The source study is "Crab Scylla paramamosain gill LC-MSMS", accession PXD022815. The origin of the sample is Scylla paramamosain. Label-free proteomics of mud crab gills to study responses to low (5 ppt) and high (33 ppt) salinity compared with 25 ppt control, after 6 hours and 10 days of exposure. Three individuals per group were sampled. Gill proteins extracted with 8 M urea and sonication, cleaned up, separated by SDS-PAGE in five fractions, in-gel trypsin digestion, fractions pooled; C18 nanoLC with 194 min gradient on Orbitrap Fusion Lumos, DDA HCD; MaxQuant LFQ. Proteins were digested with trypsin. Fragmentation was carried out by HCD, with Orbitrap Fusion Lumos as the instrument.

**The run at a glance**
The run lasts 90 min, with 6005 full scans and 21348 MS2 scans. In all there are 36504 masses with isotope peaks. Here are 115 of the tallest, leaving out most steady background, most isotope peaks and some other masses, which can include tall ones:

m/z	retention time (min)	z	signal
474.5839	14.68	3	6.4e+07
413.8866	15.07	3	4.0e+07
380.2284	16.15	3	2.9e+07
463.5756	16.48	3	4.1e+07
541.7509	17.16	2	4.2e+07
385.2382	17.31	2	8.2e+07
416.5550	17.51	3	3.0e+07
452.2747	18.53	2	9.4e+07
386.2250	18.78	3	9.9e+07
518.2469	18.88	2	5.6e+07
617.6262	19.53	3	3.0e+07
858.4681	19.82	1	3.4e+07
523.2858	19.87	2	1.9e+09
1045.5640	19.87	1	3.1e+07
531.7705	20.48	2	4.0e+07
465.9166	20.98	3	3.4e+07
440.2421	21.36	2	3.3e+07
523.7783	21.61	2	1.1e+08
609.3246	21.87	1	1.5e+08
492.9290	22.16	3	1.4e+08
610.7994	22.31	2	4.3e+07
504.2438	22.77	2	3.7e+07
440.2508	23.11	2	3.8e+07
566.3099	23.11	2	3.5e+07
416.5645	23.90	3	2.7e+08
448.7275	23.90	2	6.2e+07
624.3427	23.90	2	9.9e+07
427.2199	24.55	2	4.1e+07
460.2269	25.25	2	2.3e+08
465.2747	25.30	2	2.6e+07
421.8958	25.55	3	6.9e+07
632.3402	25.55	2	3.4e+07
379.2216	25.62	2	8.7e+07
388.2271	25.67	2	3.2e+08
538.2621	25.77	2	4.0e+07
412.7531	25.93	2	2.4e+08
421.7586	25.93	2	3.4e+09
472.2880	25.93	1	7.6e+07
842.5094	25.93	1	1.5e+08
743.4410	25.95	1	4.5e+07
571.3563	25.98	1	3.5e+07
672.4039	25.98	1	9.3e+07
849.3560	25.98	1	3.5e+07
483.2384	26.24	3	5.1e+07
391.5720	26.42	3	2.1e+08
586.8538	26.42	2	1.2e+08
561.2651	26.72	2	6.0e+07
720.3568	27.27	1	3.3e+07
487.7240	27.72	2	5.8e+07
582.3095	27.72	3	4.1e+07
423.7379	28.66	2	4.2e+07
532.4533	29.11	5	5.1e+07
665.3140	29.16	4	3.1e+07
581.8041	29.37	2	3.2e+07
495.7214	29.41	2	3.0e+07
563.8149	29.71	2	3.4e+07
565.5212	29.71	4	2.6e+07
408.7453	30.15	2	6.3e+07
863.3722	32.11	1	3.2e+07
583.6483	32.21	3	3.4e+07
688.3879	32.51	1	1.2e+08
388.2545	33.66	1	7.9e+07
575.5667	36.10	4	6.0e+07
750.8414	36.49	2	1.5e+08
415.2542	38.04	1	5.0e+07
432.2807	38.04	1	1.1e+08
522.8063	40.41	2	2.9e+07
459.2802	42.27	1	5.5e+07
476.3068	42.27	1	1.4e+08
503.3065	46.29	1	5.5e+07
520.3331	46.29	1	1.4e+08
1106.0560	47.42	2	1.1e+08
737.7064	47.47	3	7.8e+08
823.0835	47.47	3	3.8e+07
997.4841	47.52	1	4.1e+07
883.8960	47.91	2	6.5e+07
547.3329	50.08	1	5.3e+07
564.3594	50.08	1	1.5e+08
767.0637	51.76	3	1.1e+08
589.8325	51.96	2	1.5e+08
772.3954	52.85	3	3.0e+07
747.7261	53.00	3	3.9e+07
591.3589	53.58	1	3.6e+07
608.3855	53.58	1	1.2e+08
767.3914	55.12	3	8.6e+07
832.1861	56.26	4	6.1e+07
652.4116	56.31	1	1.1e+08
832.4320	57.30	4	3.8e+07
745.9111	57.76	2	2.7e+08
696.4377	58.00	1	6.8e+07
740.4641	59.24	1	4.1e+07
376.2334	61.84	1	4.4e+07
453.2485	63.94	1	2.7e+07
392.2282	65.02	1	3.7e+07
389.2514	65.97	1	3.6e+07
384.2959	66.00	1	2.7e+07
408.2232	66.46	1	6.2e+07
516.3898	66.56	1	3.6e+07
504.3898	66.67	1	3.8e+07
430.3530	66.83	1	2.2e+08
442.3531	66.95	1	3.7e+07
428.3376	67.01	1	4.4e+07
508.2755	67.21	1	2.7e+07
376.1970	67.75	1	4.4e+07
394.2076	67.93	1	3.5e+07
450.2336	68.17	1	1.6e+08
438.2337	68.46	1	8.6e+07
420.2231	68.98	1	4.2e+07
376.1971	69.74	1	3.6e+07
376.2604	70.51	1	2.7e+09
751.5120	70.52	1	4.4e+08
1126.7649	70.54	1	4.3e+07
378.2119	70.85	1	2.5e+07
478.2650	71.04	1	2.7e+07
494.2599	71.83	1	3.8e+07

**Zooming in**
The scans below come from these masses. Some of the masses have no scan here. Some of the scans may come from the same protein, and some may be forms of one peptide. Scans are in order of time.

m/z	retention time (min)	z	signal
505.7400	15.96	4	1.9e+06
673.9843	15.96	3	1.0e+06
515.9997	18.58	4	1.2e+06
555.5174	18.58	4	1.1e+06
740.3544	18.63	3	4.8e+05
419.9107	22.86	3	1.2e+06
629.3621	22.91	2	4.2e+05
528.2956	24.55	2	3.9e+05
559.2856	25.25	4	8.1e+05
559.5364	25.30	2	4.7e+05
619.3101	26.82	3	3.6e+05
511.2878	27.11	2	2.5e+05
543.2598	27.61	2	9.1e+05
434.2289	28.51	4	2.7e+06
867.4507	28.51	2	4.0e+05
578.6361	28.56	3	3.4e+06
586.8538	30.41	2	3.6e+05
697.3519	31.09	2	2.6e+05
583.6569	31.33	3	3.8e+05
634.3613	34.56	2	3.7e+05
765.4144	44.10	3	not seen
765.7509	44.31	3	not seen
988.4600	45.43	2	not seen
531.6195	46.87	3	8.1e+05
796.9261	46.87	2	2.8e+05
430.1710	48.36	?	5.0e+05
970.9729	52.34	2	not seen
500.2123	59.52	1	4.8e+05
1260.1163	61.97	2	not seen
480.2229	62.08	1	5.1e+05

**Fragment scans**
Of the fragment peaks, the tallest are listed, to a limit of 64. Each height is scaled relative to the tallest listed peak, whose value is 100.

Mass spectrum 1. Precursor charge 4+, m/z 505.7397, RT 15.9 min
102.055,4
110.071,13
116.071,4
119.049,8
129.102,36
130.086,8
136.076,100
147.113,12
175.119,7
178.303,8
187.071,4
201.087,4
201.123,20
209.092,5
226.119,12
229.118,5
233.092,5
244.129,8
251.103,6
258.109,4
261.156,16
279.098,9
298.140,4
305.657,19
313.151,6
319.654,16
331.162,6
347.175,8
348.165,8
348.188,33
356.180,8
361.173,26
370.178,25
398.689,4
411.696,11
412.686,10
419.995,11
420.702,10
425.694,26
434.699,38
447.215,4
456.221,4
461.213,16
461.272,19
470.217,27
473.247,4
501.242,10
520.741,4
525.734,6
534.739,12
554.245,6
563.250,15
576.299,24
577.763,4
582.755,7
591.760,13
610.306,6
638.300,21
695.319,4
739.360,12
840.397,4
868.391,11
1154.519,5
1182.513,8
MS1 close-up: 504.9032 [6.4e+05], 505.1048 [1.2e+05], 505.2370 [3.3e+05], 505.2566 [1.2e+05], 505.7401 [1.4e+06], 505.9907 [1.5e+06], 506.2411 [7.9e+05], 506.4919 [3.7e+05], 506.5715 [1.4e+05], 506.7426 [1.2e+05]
Peak labels: 102.055 is imm(E), 110.071 is imm(H), 129.102 is y1-18, 130.086 is y1-17, 136.076 is imm(Y), 147.113 is y1, 187.071 is internal GE, 201.087 is internal EA, 201.123 is internal IS, 229.118 is internal DI, 244.129 is y2-17, 251.103 is internal YD-28, 258.109 is internal AEG, 261.156 is y2, 279.098 is internal YD, 319.654 is b6^2+, 331.162 is y3-17, 348.188 is y3, 361.173 is b7-18^2+, 370.178 is b7^2+, 425.694 is b8-18^2+, 434.699 is b8^2+, 461.213 is b9-18^2+, 461.272 is y4, 470.217 is b9^2+, 473.247 is a5, 501.242 is b5, 525.734 is b10-18^2+, 534.739 is b10^2+, 554.245 is b11-18^2+, 563.250 is b11^2+, 576.299 is y5, 582.755 is b12-18^2+, 591.760 is b12^2+, 610.306 is a6, 638.300 is b6, 840.397 is a8, 868.391 is b8, 1154.519 is a12, 1182.513 is b12
Best hit: GTRGEHTEAEGGVYDISNK (99%)

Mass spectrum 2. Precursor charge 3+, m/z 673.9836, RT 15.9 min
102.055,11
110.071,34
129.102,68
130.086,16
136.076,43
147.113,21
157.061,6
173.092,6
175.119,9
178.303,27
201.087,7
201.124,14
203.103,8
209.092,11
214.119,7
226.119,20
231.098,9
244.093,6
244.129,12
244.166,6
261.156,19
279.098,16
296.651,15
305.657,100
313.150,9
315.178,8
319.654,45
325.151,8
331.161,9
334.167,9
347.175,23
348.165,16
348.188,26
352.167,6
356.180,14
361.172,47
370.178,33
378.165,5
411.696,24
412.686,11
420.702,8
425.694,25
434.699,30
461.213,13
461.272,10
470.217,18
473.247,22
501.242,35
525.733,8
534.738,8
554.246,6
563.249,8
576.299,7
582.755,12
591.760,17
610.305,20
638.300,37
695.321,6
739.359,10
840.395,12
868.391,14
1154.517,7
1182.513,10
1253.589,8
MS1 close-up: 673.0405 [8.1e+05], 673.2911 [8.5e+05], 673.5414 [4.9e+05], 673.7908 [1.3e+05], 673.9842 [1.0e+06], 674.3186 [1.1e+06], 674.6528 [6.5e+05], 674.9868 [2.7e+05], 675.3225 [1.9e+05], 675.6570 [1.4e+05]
The same neutral mass as scan 1, at another charge and at about the same time. Recurring here: scan 1's b11^2+, b12, b12^2+, y1, y2, y3, y4 and y5.
Peak labels: 102.055 is imm(E), 110.071 is imm(H), 129.102 is y1-18, 130.086 is y1-17, 136.076 is imm(Y), 147.113 is y1, 173.092 is internal EA-28, 201.087 is internal EA, 201.124 is internal IS, 203.103 is internal TE-28, 214.119 is internal GGV, 231.098 is internal TE, 244.093 is internal EGG, 244.129 is y2-17, 261.156 is y2, 279.098 is internal YD, 315.178 is b3, 319.654 is b6^2+, 331.161 is y3-17, 348.188 is y3, 361.172 is b7-18^2+, 370.178 is b7^2+, 378.165 is internal VYD, 425.694 is b8-18^2+, 434.699 is b8^2+, 461.213 is b9-18^2+, 461.272 is y4, 470.217 is b9^2+, 473.247 is a5, 501.242 is b5, 525.733 is b10-18^2+, 534.738 is b10^2+, 554.246 is b11-18^2+, 563.249 is b11^2+, 576.299 is y5, 582.755 is b12-18^2+, 591.760 is b12^2+, 610.305 is a6, 638.300 is b6, 840.395 is a8, 868.391 is b8, 1154.517 is a12, 1182.513 is b12
Best hit: GTRGEHTEAEGGVYDISNK (99%)

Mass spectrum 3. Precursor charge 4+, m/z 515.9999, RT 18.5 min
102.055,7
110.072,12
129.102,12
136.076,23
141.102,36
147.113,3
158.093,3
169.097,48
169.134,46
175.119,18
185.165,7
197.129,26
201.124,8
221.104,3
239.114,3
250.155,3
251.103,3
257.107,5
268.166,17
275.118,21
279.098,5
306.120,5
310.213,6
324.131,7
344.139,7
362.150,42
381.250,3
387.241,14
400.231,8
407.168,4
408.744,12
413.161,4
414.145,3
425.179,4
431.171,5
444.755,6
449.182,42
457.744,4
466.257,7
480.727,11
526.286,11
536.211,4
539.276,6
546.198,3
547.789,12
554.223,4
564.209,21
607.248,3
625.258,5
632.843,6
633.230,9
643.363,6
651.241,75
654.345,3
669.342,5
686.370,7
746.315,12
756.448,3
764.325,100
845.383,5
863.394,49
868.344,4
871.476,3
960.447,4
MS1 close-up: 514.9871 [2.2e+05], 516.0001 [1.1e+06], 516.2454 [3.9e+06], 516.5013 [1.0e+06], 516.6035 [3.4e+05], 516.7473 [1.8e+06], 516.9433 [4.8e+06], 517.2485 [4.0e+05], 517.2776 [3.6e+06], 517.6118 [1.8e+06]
Peak labels: 102.055 is imm(E), 110.072 is imm(H), 136.076 is imm(Y), 158.093 is y1-17, 175.119 is y1, 306.120 is b3-18, 324.131 is b3, 400.231 is y6-17^2+, 407.168 is b4-18, 408.744 is y6^2+, 425.179 is b4, 457.744 is y7-17^2+, 466.257 is y7^2+, 536.211 is b5-18, 539.276 is y8-17^2+, 547.789 is y8^2+, 554.223 is b5, 607.248 is b6-18, 625.258 is b6, 654.345 is y11^2+, 686.370 is y5-17, 868.344 is b9
Best hit: GEHTEAEGGVYDISNK[Carbamyl]RR (40%)

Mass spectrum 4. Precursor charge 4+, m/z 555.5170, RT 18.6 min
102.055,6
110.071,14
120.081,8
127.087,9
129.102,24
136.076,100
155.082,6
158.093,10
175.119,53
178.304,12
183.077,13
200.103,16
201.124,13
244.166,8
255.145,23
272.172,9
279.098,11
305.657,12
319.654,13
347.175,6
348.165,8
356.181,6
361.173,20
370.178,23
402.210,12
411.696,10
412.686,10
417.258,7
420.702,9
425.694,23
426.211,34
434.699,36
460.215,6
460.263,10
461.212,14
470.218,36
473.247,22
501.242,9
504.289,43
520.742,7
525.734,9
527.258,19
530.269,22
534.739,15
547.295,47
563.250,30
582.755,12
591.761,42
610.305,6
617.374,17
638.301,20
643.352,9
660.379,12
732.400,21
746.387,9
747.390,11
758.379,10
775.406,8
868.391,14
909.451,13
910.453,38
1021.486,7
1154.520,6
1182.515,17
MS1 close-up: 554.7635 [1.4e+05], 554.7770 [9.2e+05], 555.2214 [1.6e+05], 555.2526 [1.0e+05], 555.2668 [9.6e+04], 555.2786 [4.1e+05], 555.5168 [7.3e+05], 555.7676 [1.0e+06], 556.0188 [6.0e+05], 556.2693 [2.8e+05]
Against scan 1, this peptide measures about 199.11 Da heavier. Recurring here: scan 1's b7^2+, b8, b8^2+, b9^2+, b10^2+, b11^2+, b12 and b12^2+. Shifted by that mass: scan 1's y2 to 460.263 (y3 here), y3 to 547.295 (y4 here), y4 to 660.379 (y5 here), y5 to 775.406 (y6 here).
Peak labels: 102.055 is imm(E), 110.071 is imm(H), 136.076 is imm(Y), 158.093 is b3^2+, 175.119 is y1, 201.124 is internal IS, 279.098 is internal YD, 319.654 is b6^2+, 361.173 is b7-18^2+, 370.178 is b7^2+, 425.694 is b8-18^2+, 434.699 is b8^2+, 460.263 is y3, 461.212 is b9-18^2+, 470.218 is b9^2+, 473.247 is a5, 501.242 is b5, 525.734 is b10-18^2+, 530.269 is y4-17, 534.739 is b10^2+, 547.295 is y4, 563.250 is b11^2+, 582.755 is b12-18^2+, 591.761 is b12^2+, 610.305 is a6, 638.301 is b6, 643.352 is y5-17, 660.379 is y5, 758.379 is y6-17, 775.406 is y6, 868.391 is b8, 1154.520 is a12, 1182.515 is b12
Best hit: GTRGEHTEAEGGVYDISNK[Carbamyl]R (90%)

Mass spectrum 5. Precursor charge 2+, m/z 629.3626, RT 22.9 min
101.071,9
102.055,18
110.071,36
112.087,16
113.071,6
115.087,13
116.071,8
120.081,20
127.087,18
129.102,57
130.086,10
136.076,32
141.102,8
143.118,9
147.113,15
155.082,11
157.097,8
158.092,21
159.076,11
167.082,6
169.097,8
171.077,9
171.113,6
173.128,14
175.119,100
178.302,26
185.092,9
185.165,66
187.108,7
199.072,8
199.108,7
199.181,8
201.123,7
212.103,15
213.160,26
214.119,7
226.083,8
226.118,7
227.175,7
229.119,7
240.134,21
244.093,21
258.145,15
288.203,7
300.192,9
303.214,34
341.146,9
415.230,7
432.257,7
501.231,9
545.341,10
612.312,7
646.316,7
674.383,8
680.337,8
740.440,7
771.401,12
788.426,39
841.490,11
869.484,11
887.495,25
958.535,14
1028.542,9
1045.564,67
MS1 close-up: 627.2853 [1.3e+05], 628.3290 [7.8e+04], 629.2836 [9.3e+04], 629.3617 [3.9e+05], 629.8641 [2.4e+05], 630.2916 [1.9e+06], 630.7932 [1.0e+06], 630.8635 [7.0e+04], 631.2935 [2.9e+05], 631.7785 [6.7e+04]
Peak labels: 102.055 is imm(E), 112.087 is imm(R-17), 143.118 is internal AV-28, 158.092 is y1-17, 159.076 is internal SA, 169.097 is internal VS-18, 171.113 is internal AV, 175.119 is y1, 185.165 is a2, 187.108 is internal VS, 213.160 is b2, 214.119 is internal VN, 226.083 is internal NE-18, 240.134 is internal EK-18, 244.093 is internal NE, 258.145 is internal EK, 300.192 is b3, 303.214 is y2, 415.230 is y3-17, 432.257 is y3, 545.341 is y4, 674.383 is y5, 771.401 is y6-17, 788.426 is y6, 869.484 is y7-18, 887.495 is y7, 958.535 is y8, 1028.542 is y9-17, 1045.564 is y9
Best hit: LVSAVNEIEKR (99%)

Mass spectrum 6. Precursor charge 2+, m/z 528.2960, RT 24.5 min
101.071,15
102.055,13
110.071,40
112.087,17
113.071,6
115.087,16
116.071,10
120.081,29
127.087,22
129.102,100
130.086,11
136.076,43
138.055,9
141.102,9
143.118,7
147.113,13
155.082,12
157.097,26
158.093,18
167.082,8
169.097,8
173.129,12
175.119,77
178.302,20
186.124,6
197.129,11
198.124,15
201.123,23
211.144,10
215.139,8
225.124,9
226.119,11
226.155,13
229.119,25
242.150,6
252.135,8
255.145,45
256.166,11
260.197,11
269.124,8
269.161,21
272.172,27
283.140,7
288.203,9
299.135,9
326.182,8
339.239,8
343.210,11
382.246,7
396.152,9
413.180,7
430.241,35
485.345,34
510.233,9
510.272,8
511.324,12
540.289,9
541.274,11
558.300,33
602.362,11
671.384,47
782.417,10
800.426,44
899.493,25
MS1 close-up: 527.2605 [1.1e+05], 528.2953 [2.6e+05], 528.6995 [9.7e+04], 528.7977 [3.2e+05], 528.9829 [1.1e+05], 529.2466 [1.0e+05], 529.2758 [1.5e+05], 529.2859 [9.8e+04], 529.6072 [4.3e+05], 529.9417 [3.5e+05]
Peak labels: 101.071 is imm(Q), 102.055 is imm(E), 112.087 is imm(R-17), 129.102 is a2, 141.102 is internal AP-28, 157.097 is b2, 158.093 is y1-17, 169.097 is internal AP, 175.119 is y1, 201.123 is internal VE-28, 229.119 is internal VE, 242.150 is internal LQ, 255.145 is y2-17, 256.166 is b3, 272.172 is y2, 326.182 is y3-17, 343.210 is y3, 430.241 is y4, 540.289 is y5-18, 541.274 is y5-17, 558.300 is y5, 671.384 is y6, 782.417 is y7-18, 800.426 is y7, 899.493 is y8
Best hit: GVVELQSAPR (99%)

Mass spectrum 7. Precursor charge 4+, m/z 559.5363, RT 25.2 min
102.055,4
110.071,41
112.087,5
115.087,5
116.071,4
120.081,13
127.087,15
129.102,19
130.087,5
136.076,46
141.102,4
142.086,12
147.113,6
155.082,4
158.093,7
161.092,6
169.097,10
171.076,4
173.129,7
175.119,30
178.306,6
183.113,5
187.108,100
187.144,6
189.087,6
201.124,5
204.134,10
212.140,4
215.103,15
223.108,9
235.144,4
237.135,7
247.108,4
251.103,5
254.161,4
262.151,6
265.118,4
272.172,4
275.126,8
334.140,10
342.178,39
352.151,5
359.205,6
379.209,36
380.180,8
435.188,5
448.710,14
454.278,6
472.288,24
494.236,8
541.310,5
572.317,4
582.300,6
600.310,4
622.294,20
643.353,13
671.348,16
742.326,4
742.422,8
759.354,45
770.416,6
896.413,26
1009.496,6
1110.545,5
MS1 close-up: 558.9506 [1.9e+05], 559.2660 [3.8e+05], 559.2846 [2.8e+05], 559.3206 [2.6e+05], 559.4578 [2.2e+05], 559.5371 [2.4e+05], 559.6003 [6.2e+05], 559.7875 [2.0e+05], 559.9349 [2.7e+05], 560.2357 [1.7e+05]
Peak labels: 102.055 is imm(E), 110.071 is imm(H), 112.087 is imm(R-17), 120.081 is imm(F), 129.102 is y1-18, 130.087 is y1-17, 136.076 is imm(Y), 147.113 is y1, 161.092 is a2, 171.076 is b2-18, 187.108 is y2-17, 189.087 is b2, 204.134 is y2, 572.317 is a6, 582.300 is b6-18, 600.310 is b6, 643.353 is a7, 671.348 is b7, 742.422 is a8, 770.416 is b8
Best hit: TSRPGTAVVYDNDHKFELGK selected as M+1 (90%)

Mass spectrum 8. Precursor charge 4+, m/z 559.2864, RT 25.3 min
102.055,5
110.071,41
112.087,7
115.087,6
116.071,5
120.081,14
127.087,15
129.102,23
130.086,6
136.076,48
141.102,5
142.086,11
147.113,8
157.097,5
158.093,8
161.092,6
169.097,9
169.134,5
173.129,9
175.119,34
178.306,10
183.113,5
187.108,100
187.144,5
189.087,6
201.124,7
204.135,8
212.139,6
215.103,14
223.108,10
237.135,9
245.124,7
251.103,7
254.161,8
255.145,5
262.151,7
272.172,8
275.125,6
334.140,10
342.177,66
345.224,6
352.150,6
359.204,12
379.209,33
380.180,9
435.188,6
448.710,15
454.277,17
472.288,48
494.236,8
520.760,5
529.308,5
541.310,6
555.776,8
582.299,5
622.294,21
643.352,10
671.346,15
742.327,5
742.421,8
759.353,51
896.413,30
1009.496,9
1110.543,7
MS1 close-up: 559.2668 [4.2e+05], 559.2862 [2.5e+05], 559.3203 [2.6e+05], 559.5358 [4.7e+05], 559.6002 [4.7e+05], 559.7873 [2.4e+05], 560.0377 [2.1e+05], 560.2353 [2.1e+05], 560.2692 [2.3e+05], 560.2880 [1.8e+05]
Peak labels: 102.055 is imm(E), 110.071 is imm(H), 112.087 is imm(R-17), 120.081 is imm(F), 129.102 is y1-18, 130.086 is y1-17, 136.076 is imm(Y), 147.113 is y1, 161.092 is a2, 187.108 is y2-17, 189.087 is b2, 204.135 is y2, 582.299 is b6-18, 643.352 is a7, 671.346 is b7
Best hit: TSRPGTAVVYDNDHKFELGK (60%)
Apparently also in the isolation window: DVTSYTLHHQDGFR/3 at m/z 559.27, with 175.119 is y1, 215.103 is b2, 379.209 is y3, 494.236 is y4, 622.294 is y5, 759.353 is y6, 896.413 is y7, 1009.496 is y8, 1110.543 is y9

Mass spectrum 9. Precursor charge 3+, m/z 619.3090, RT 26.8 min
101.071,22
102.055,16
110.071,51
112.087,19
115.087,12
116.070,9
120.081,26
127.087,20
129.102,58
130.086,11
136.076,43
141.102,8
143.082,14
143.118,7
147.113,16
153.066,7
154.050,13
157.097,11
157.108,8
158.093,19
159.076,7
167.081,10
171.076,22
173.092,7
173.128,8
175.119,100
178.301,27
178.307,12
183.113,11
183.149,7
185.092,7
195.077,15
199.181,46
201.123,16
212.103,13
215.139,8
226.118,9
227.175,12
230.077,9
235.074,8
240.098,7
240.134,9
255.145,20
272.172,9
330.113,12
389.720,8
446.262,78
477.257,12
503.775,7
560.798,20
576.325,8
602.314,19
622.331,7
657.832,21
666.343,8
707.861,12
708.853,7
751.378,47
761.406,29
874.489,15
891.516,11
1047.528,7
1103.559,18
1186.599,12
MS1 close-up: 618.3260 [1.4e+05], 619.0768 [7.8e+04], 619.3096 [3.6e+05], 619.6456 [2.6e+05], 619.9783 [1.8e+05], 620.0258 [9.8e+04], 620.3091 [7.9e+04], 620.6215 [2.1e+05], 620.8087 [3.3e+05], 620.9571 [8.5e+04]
Peak labels: 101.071 is imm(Q), 112.087 is imm(R-17), 136.076 is imm(Y), 157.108 is y1-18, 158.093 is y1-17, 175.119 is y1, 199.181 is a2, 227.175 is b2, 230.077 is internal GGD, 389.720 is y6^2+, 446.262 is y7^2+, 477.257 is y3-17, 503.775 is y8^2+, 560.798 is y10^2+, 576.325 is y4-17, 761.406 is y6-17, 874.489 is y7-17, 891.516 is y7, 1103.559 is y10-17
Best hit: IISM[Oxidation]QM[Oxidation]GGDLGQVYRR (90%)

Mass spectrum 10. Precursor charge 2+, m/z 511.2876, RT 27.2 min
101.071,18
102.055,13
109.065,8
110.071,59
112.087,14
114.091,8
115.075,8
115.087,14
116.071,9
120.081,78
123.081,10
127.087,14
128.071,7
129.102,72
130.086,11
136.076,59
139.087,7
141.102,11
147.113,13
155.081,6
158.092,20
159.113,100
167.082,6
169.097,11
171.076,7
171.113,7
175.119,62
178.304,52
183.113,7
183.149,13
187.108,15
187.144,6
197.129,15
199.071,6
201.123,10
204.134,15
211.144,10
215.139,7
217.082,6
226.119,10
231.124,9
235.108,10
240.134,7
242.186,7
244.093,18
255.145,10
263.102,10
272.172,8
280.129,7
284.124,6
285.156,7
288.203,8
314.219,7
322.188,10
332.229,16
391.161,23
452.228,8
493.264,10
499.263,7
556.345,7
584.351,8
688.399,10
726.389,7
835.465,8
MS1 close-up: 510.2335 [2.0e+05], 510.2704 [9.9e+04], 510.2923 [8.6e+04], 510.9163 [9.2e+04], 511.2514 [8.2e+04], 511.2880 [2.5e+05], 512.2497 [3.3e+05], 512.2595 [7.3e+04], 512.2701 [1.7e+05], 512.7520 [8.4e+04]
Peak labels: 101.071 is imm(Q), 120.081 is imm(F), 129.102 is y1-18, 130.086 is y1-17, 147.113 is y1, 159.113 is a2, 169.097 is b2-18, 187.108 is b2, 204.134 is y2, 314.219 is y3-18, 332.229 is y3, 391.161 is internal FDQ, 556.345 is y5-17, 688.399 is y6, 835.465 is y7
Best hit: SVFDQLKGK (85%)

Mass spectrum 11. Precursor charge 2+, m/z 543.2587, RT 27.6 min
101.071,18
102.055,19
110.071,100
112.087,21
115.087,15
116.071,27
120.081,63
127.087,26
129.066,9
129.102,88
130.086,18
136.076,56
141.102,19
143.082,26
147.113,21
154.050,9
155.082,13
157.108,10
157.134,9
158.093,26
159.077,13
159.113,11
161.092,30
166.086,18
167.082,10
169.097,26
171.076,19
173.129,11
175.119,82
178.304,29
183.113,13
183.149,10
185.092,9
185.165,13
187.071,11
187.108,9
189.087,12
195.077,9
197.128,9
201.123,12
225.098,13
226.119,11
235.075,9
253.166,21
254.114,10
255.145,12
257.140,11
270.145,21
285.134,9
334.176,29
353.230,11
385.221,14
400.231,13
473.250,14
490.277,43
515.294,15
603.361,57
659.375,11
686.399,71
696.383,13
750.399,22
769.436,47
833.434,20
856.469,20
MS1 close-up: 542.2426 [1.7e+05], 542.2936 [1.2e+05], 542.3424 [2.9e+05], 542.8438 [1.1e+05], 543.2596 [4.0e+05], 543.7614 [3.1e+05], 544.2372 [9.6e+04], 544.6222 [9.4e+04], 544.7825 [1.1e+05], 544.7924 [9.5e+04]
Peak labels: 112.087 is imm(R-17), 120.081 is imm(F), 161.092 is a2, 166.086 is y1, 171.076 is b2-18, 189.087 is b2, 334.176 is y3, 473.250 is y4-17, 490.277 is y4, 603.361 is y5, 686.399 is y6-64, 750.399 is y6, 833.434 is y7-64
Best hit: TSM[Oxidation]M[Oxidation]IRPAF (99%)

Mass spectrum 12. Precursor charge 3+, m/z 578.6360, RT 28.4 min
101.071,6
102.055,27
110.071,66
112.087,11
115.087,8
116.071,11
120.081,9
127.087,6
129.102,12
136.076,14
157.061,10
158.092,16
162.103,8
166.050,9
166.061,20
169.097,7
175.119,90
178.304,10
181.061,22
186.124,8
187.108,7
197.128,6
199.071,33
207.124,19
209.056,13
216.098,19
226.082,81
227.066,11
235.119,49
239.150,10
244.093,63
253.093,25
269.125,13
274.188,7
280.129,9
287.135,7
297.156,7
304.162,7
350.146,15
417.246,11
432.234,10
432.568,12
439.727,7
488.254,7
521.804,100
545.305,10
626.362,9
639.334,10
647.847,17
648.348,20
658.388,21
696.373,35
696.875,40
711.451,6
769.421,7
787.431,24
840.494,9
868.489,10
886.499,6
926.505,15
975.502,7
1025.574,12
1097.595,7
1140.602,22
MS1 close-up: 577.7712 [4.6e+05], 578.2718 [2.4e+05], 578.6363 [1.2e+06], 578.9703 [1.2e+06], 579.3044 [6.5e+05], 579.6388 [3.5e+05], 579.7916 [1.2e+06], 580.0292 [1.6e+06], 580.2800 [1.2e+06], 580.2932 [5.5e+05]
Peak labels: 101.071 is imm(Q), 102.055 is a1, 110.071 is imm(H), 112.087 is imm(R-17), 158.092 is y1-17, 175.119 is y1, 197.128 is internal VP, 207.124 is internal PH-28, 216.098 is a2, 226.082 is b2-18, 227.066 is b2-17, 235.119 is internal PH, 244.093 is b2, 253.093 is internal HD, 287.135 is y2-17, 304.162 is y2, 350.146 is internal PHD, 417.246 is y3, 521.804 is y8^2+, 545.305 is y4, 639.334 is y10-17^2+, 647.847 is y10^2+, 648.348 is y10^2+ iso1, 658.388 is y5, 696.373 is y11^2+, 696.875 is y11^2+ iso1, 769.421 is y6-18, 787.431 is y6, 926.505 is y7-17, 1025.574 is y8-17, 1140.602 is y9-17
Best hit: ENVPHDVRELQLER (99%)

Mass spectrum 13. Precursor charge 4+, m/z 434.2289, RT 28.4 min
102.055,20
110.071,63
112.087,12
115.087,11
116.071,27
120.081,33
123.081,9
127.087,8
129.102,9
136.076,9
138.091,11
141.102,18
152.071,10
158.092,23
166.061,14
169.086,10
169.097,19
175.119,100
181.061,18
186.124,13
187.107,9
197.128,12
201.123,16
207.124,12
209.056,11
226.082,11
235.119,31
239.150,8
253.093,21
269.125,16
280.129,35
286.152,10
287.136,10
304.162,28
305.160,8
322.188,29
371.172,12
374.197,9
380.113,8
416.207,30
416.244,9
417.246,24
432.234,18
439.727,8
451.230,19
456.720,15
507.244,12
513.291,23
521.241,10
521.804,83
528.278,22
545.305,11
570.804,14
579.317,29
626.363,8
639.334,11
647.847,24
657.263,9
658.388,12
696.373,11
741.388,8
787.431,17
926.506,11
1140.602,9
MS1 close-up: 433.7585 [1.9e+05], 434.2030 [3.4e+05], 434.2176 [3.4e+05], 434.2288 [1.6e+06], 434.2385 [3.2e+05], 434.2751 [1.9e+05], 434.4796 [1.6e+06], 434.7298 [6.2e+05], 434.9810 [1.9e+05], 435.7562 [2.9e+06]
Same neutral mass as scan 12, at another charge and at about the same time. The peaks in common include that scan's y2, y3, y4, y5, y6, y8^2+, y10^2+ and y11^2+.
Peak labels: 102.055 is a1, 110.071 is imm(H), 112.087 is imm(R-17), 158.092 is y1-17, 175.119 is y1, 197.128 is internal VP, 207.124 is internal PH-28, 226.082 is b2-18, 235.119 is internal PH, 253.093 is internal HD, 286.152 is y2-18, 287.136 is y2-17, 304.162 is y2, 417.246 is y3, 432.234 is y10^3+, 513.291 is y8-17^2+, 521.804 is y8^2+, 528.278 is y4-17, 545.305 is y4, 570.804 is y9-17^2+, 579.317 is y9^2+, 639.334 is y10-17^2+, 647.847 is y10^2+, 658.388 is y5, 696.373 is y11^2+, 787.431 is y6, 926.506 is y7-17, 1140.602 is y9-17
Best hit: ENVPHDVRELQLER (99%)

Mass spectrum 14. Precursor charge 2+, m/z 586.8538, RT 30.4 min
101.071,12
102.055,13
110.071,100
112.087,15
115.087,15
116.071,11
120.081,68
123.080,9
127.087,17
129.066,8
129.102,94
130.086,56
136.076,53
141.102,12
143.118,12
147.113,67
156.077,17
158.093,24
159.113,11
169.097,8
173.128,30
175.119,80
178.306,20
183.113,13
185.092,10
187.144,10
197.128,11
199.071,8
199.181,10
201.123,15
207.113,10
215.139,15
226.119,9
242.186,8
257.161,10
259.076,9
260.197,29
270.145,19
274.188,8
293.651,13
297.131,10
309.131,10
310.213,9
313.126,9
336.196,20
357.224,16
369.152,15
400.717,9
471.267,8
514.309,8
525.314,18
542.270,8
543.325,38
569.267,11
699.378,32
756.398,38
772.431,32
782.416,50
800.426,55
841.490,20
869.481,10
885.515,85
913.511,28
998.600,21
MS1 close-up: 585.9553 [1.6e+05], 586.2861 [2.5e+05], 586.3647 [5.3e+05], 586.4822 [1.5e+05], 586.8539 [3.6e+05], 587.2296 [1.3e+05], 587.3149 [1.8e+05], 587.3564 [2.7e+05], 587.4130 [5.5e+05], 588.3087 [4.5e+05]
Peak labels: no assignments
Best hit: not identified

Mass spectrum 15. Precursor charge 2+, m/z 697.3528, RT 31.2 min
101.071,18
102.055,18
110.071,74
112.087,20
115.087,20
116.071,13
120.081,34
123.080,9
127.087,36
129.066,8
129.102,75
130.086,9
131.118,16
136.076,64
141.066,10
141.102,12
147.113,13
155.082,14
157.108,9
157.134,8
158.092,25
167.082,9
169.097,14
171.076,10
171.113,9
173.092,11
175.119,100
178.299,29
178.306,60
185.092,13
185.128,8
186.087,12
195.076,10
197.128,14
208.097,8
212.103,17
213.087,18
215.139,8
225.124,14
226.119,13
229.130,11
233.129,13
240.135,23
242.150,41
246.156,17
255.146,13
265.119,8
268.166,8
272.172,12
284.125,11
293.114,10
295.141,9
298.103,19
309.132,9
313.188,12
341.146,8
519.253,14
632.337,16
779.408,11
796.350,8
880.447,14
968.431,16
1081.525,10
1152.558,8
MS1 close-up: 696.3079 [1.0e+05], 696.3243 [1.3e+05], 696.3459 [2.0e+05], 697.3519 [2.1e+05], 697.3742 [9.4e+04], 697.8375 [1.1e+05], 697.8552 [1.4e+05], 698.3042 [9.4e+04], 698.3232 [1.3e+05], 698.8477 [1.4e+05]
Peak labels: 101.071 is imm(Q), 102.055 is imm(E), 112.087 is imm(R-17), 136.076 is imm(Y), 157.108 is y1-18, 158.092 is y1-17, 175.119 is y1, 225.124 is b2-17, 229.130 is y2-17, 242.150 is b2, 246.156 is y2, 313.188 is b3, 796.350 is y6, 968.431 is y8, 1081.525 is y9, 1152.558 is y10
Best hit: IQALTAEYEEAR (99%)

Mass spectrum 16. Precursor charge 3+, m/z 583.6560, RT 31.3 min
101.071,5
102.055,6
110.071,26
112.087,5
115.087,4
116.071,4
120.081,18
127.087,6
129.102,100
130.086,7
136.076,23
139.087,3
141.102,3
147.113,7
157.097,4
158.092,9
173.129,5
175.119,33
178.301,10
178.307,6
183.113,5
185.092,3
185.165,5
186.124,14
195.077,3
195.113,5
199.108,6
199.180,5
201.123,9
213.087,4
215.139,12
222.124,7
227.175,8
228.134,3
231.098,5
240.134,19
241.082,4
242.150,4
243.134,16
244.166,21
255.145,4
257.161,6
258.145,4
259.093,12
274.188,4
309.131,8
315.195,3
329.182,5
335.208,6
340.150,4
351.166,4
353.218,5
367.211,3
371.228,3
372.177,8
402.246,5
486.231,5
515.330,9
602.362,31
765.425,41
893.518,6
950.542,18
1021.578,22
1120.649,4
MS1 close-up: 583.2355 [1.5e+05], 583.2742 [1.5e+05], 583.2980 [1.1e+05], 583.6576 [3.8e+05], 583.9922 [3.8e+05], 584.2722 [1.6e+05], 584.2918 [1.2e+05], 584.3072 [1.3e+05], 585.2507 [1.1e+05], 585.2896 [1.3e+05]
Peak labels: 101.071 is imm(Q), 102.055 is a1, 112.087 is imm(R-17), 136.076 is imm(Y), 158.092 is y1-17, 175.119 is y1, 228.134 is internal VAG, 240.134 is b2-18, 257.161 is y2-17, 258.145 is b2, 274.188 is y2, 329.182 is internal SLQ, 353.218 is b3-18, 371.228 is b3, 372.177 is internal LEE, 402.246 is y3, 515.330 is y4, 602.362 is y5, 765.425 is y6, 893.518 is y7, 950.542 is y8, 1021.578 is y9, 1120.649 is y10
Best hit: EKLEEVAGKYSLQVR (99%)

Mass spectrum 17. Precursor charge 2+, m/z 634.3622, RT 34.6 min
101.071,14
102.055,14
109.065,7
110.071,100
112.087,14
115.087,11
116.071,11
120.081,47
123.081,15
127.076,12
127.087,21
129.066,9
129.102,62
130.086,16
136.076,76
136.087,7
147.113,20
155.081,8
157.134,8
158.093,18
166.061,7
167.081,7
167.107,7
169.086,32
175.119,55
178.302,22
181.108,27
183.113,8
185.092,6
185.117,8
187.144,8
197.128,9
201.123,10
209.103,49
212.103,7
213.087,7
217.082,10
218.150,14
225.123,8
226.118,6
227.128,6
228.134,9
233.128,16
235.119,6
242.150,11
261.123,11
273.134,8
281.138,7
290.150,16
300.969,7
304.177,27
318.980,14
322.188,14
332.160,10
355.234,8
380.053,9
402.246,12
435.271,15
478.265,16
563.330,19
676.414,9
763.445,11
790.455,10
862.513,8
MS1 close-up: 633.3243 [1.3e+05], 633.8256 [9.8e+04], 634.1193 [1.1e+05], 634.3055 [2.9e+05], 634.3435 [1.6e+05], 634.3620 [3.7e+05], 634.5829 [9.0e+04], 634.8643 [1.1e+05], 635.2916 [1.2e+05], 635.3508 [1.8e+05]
Peak labels: 101.071 is imm(Q), 110.071 is imm(H), 129.102 is y1-18, 130.086 is y1-17, 136.076 is imm(Y), 147.113 is y1, 181.108 is a2, 201.123 is y2-17, 209.103 is b2, 218.150 is y2, 304.177 is b3-18, 322.188 is b3, 332.160 is internal PYA, 355.234 is internal LLQ, 435.271 is b4, 478.265 is y4, 563.330 is b5, 676.414 is b6, 790.455 is b7
Best hit: HALLQLNPYAK (99%)

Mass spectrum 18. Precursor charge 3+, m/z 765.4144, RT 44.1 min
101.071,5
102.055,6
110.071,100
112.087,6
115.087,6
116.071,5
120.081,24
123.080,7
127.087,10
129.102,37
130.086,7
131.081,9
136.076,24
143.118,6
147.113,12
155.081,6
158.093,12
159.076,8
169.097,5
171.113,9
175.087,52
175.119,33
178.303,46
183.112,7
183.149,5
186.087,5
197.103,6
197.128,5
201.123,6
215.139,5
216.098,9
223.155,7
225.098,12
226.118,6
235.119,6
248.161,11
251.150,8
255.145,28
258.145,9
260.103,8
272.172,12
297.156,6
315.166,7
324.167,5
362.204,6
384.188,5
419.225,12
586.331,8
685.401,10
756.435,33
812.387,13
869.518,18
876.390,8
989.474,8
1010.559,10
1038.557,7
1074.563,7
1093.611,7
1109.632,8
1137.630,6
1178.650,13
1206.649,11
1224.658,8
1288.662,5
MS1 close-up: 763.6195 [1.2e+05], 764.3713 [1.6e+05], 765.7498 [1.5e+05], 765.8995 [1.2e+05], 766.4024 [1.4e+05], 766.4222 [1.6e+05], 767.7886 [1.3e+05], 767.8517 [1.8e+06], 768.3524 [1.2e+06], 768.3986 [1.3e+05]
Peak labels: 102.055 is imm(E), 110.071 is imm(H), 112.087 is imm(R-17), 131.081 is a2, 158.093 is y1-17, 159.076 is b2, 175.119 is y1, 255.145 is y2-17, 258.145 is b3, 272.172 is y2, 297.156 is internal VTN-18, 315.166 is internal VTN, 324.167 is internal VSH, 586.331 is y5, 685.401 is y6, 756.435 is y7, 812.387 is b8-64, 869.518 is y8, 876.390 is b8, 989.474 is b9, 1038.557 is b10-64, 1093.611 is y10, 1137.630 is b11-64, 1224.658 is b12-64, 1288.662 is b12
Best hit: SAVAM[Oxidation]ERDIIVSHLAVTNVPR (99%)

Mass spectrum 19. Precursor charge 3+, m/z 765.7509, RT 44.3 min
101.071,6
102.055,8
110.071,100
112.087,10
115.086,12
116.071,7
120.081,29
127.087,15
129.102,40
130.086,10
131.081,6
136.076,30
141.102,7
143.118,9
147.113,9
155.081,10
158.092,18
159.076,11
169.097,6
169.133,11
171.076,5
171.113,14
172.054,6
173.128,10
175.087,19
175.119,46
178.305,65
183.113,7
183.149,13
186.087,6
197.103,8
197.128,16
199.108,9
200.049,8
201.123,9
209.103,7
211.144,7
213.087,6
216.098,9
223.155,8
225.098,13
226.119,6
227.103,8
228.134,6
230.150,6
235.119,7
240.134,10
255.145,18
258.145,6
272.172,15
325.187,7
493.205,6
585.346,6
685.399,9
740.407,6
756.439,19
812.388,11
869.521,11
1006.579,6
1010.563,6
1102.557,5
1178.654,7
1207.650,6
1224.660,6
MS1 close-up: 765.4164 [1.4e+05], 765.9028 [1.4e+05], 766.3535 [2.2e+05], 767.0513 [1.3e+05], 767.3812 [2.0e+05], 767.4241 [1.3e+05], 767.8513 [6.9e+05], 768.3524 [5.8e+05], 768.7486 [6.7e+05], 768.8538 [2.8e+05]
Peak labels: 102.055 is imm(E), 110.071 is imm(H), 112.087 is imm(R-17), 131.081 is a2, 158.092 is y1-17, 159.076 is b2, 175.119 is y1, 230.150 is a3, 240.134 is b3-18, 255.145 is y2-17, 258.145 is b3, 272.172 is y2, 685.399 is y6, 756.439 is y7, 812.388 is b8-64, 869.521 is y8, 1006.579 is y9, 1102.557 is b10, 1224.660 is b12-64
Best hit: SAVAM[Oxidation]ERDIIVSHLAVTNVPR selected as M+1 (90%)

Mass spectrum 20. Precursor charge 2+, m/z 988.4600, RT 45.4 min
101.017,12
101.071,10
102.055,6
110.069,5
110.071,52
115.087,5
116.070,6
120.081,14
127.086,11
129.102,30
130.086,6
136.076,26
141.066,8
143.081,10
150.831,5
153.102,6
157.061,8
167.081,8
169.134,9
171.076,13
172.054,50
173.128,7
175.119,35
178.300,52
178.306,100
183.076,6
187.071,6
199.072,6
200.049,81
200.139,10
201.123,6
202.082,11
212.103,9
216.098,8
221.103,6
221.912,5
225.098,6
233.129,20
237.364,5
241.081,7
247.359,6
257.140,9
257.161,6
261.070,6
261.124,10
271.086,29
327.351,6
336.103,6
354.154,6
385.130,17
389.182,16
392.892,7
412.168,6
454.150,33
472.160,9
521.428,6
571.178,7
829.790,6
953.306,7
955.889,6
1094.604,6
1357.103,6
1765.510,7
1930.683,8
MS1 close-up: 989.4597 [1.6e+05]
Peak labels: no assignments
Best hit: not identified

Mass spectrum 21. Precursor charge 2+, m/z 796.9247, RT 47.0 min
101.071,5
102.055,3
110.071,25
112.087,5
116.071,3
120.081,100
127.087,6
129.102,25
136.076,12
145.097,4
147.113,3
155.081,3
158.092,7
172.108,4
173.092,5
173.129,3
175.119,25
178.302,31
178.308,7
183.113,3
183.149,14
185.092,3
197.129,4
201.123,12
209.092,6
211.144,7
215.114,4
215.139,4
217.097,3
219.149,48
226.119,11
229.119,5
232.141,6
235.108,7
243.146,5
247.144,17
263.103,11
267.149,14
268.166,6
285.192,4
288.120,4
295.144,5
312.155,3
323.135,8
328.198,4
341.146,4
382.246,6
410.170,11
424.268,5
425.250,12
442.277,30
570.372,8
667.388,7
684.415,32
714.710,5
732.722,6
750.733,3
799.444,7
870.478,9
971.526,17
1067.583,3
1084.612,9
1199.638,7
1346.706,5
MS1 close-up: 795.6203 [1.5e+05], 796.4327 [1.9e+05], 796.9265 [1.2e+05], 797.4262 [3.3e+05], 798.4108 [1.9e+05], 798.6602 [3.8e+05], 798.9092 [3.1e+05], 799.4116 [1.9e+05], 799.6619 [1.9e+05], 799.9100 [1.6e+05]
Peak labels: 112.087 is imm(R-17), 120.081 is imm(F), 145.097 is internal TA-28, 155.081 is internal TA-18, 158.092 is y1-17, 173.092 is internal TA, 175.119 is y1, 183.149 is internal PL-28, 197.129 is internal IT-18, 201.123 is internal DI-28, 211.144 is internal PL, 215.114 is y2-17, 215.139 is internal IT, 219.149 is a2, 229.119 is internal DI, 232.141 is y2, 235.108 is internal FD-28, 243.146 is internal NK, 247.144 is b2, 263.103 is internal FD, 267.149 is internal FF-28, 268.166 is internal PLG, 288.120 is internal TAD, 295.144 is internal FF, 328.198 is y3-17, 410.170 is internal FFD, 424.268 is y4-18, 425.250 is y4-17, 442.277 is y4, 570.372 is y5, 667.388 is y6-17, 684.415 is y6, 799.444 is y7, 870.478 is y8, 971.526 is y9, 1067.583 is y10-17, 1084.612 is y10, 1199.638 is y11, 1346.706 is y12
Best hit: VFFDITADNKPLGR (99%)

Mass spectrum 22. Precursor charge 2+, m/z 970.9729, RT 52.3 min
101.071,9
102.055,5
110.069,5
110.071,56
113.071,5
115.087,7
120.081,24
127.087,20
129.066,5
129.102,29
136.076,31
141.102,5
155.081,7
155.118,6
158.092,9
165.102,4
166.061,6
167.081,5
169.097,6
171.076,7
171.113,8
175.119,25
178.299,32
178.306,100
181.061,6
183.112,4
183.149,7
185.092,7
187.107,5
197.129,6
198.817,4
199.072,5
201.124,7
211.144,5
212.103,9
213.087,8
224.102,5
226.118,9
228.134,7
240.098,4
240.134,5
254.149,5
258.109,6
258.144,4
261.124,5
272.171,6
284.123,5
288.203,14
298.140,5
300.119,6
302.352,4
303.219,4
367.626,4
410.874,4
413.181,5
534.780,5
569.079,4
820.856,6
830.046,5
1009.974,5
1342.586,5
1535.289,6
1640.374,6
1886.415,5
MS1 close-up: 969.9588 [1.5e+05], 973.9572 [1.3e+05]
Peak labels: no assignments
Best hit: no confident match

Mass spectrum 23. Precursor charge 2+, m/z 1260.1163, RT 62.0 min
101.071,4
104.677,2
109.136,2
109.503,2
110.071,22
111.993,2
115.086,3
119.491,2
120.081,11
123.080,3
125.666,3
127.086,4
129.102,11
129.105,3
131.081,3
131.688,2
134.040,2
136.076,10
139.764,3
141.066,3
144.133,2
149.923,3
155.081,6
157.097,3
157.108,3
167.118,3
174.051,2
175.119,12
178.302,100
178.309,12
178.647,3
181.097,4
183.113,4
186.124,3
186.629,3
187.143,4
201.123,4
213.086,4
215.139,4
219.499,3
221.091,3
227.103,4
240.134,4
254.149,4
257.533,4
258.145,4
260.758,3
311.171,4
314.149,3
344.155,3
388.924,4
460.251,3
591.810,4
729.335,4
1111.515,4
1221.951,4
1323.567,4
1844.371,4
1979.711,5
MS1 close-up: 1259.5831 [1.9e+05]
Peak labels: no assignments
Best hit: unassigned

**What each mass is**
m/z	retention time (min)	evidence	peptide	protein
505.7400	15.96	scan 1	GTRGEHTEAEGGVYDISNK	Arginine kinase Scy p 2.0101 (H6VGI3)
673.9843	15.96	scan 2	GTRGEHTEAEGGVYDISNK	Arginine kinase Scy p 2.0101 (H6VGI3)
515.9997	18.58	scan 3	GEHTEAEGGVYDISNK[Carbamyl]RR (only a guess)	Arginine kinase Scy p 2.0101 (H6VGI3), if the peptide is right
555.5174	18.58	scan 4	GTRGEHTEAEGGVYDISNK[Carbamyl]R	Arginine kinase Scy p 2.0101 (H6VGI3)
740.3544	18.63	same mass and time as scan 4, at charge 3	GTRGEHTEAEGGVYDISNK[Carbamyl]R	Arginine kinase Scy p 2.0101 (H6VGI3)
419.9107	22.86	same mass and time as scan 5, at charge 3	LVSAVNEIEKR	Arginine kinase Scy p 2.0101 (H6VGI3)
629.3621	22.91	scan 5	LVSAVNEIEKR	Arginine kinase Scy p 2.0101 (H6VGI3)
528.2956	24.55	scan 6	GVVELQSAPR	3-oxoacid CoA-transferase (A0AAW0SNW3)
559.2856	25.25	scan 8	TSRPGTAVVYDNDHKFELGK (uncertain)	transketolase (A0AAW0U555), if the peptide is right
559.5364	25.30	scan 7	TSRPGTAVVYDNDHKFELGK selected as M+1	transketolase (A0AAW0U555)
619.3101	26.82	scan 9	IISM[Oxidation]QM[Oxidation]GGDLGQVYRR	Arginine kinase Scy p 2.0101 (H6VGI3)
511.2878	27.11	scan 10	SVFDQLKGK	Arginine kinase Scy p 2.0101 (H6VGI3)
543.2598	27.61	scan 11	TSM[Oxidation]M[Oxidation]IRPAF	Fibrinogen C-terminal domain-containing protein (A0AAW0U6U9)
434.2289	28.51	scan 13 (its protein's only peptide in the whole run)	ENVPHDVRELQLER	Tubulin beta chain (A0AAW0TKQ6) (rests on one peptide)
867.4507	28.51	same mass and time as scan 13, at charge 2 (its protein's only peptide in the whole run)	ENVPHDVRELQLER	Tubulin beta chain (A0AAW0TKQ6) (rests on one peptide)
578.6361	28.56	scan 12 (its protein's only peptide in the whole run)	ENVPHDVRELQLER	Tubulin beta chain (A0AAW0TKQ6) (rests on one peptide)
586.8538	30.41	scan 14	no label	-
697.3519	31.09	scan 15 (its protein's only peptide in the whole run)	IQALTAEYEEAR	Paramyosin (A0AAW0UC03) (rests on one peptide)
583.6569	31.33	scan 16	EKLEEVAGKYSLQVR	Arginine kinase Scy p 2.0101 (H6VGI3)
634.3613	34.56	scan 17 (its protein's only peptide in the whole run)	HALLQLNPYAK	Large ribosomal subunit protein uL4 C-terminal domain-containing protein (A0AAW0UD84) (rests on one peptide)
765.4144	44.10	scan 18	SAVAM[Oxidation]ERDIIVSHLAVTNVPR	transketolase (A0AAW0U555)
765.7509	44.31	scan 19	SAVAM[Oxidation]ERDIIVSHLAVTNVPR selected as M+1	transketolase (A0AAW0U555)
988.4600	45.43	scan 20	no label	-
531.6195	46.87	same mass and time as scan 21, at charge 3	VFFDITADNKPLGR	Peptidyl-prolyl cis-trans isomerase (J7K1F3)
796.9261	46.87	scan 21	VFFDITADNKPLGR	Peptidyl-prolyl cis-trans isomerase (J7K1F3)
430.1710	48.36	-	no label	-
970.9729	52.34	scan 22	no label	-
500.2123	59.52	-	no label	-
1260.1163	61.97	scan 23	no label	-
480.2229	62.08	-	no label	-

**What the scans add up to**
- Scans 1, 2, 4, 5, 9, 10 and 16: 6 peptides of Arginine kinase Scy p 2.0101 (H6VGI3). These scans cover residues 34-42, 230-256 and 295-329 of its 357 residues. Scan 3 may belong here too.
- Scans 7, 18 and 19: 2 peptides of transketolase (O3P69_006009, A0AAW0U555). These scans cover residues 486-505 and 588-608 of its 636 residues. Scan 8 may belong here too.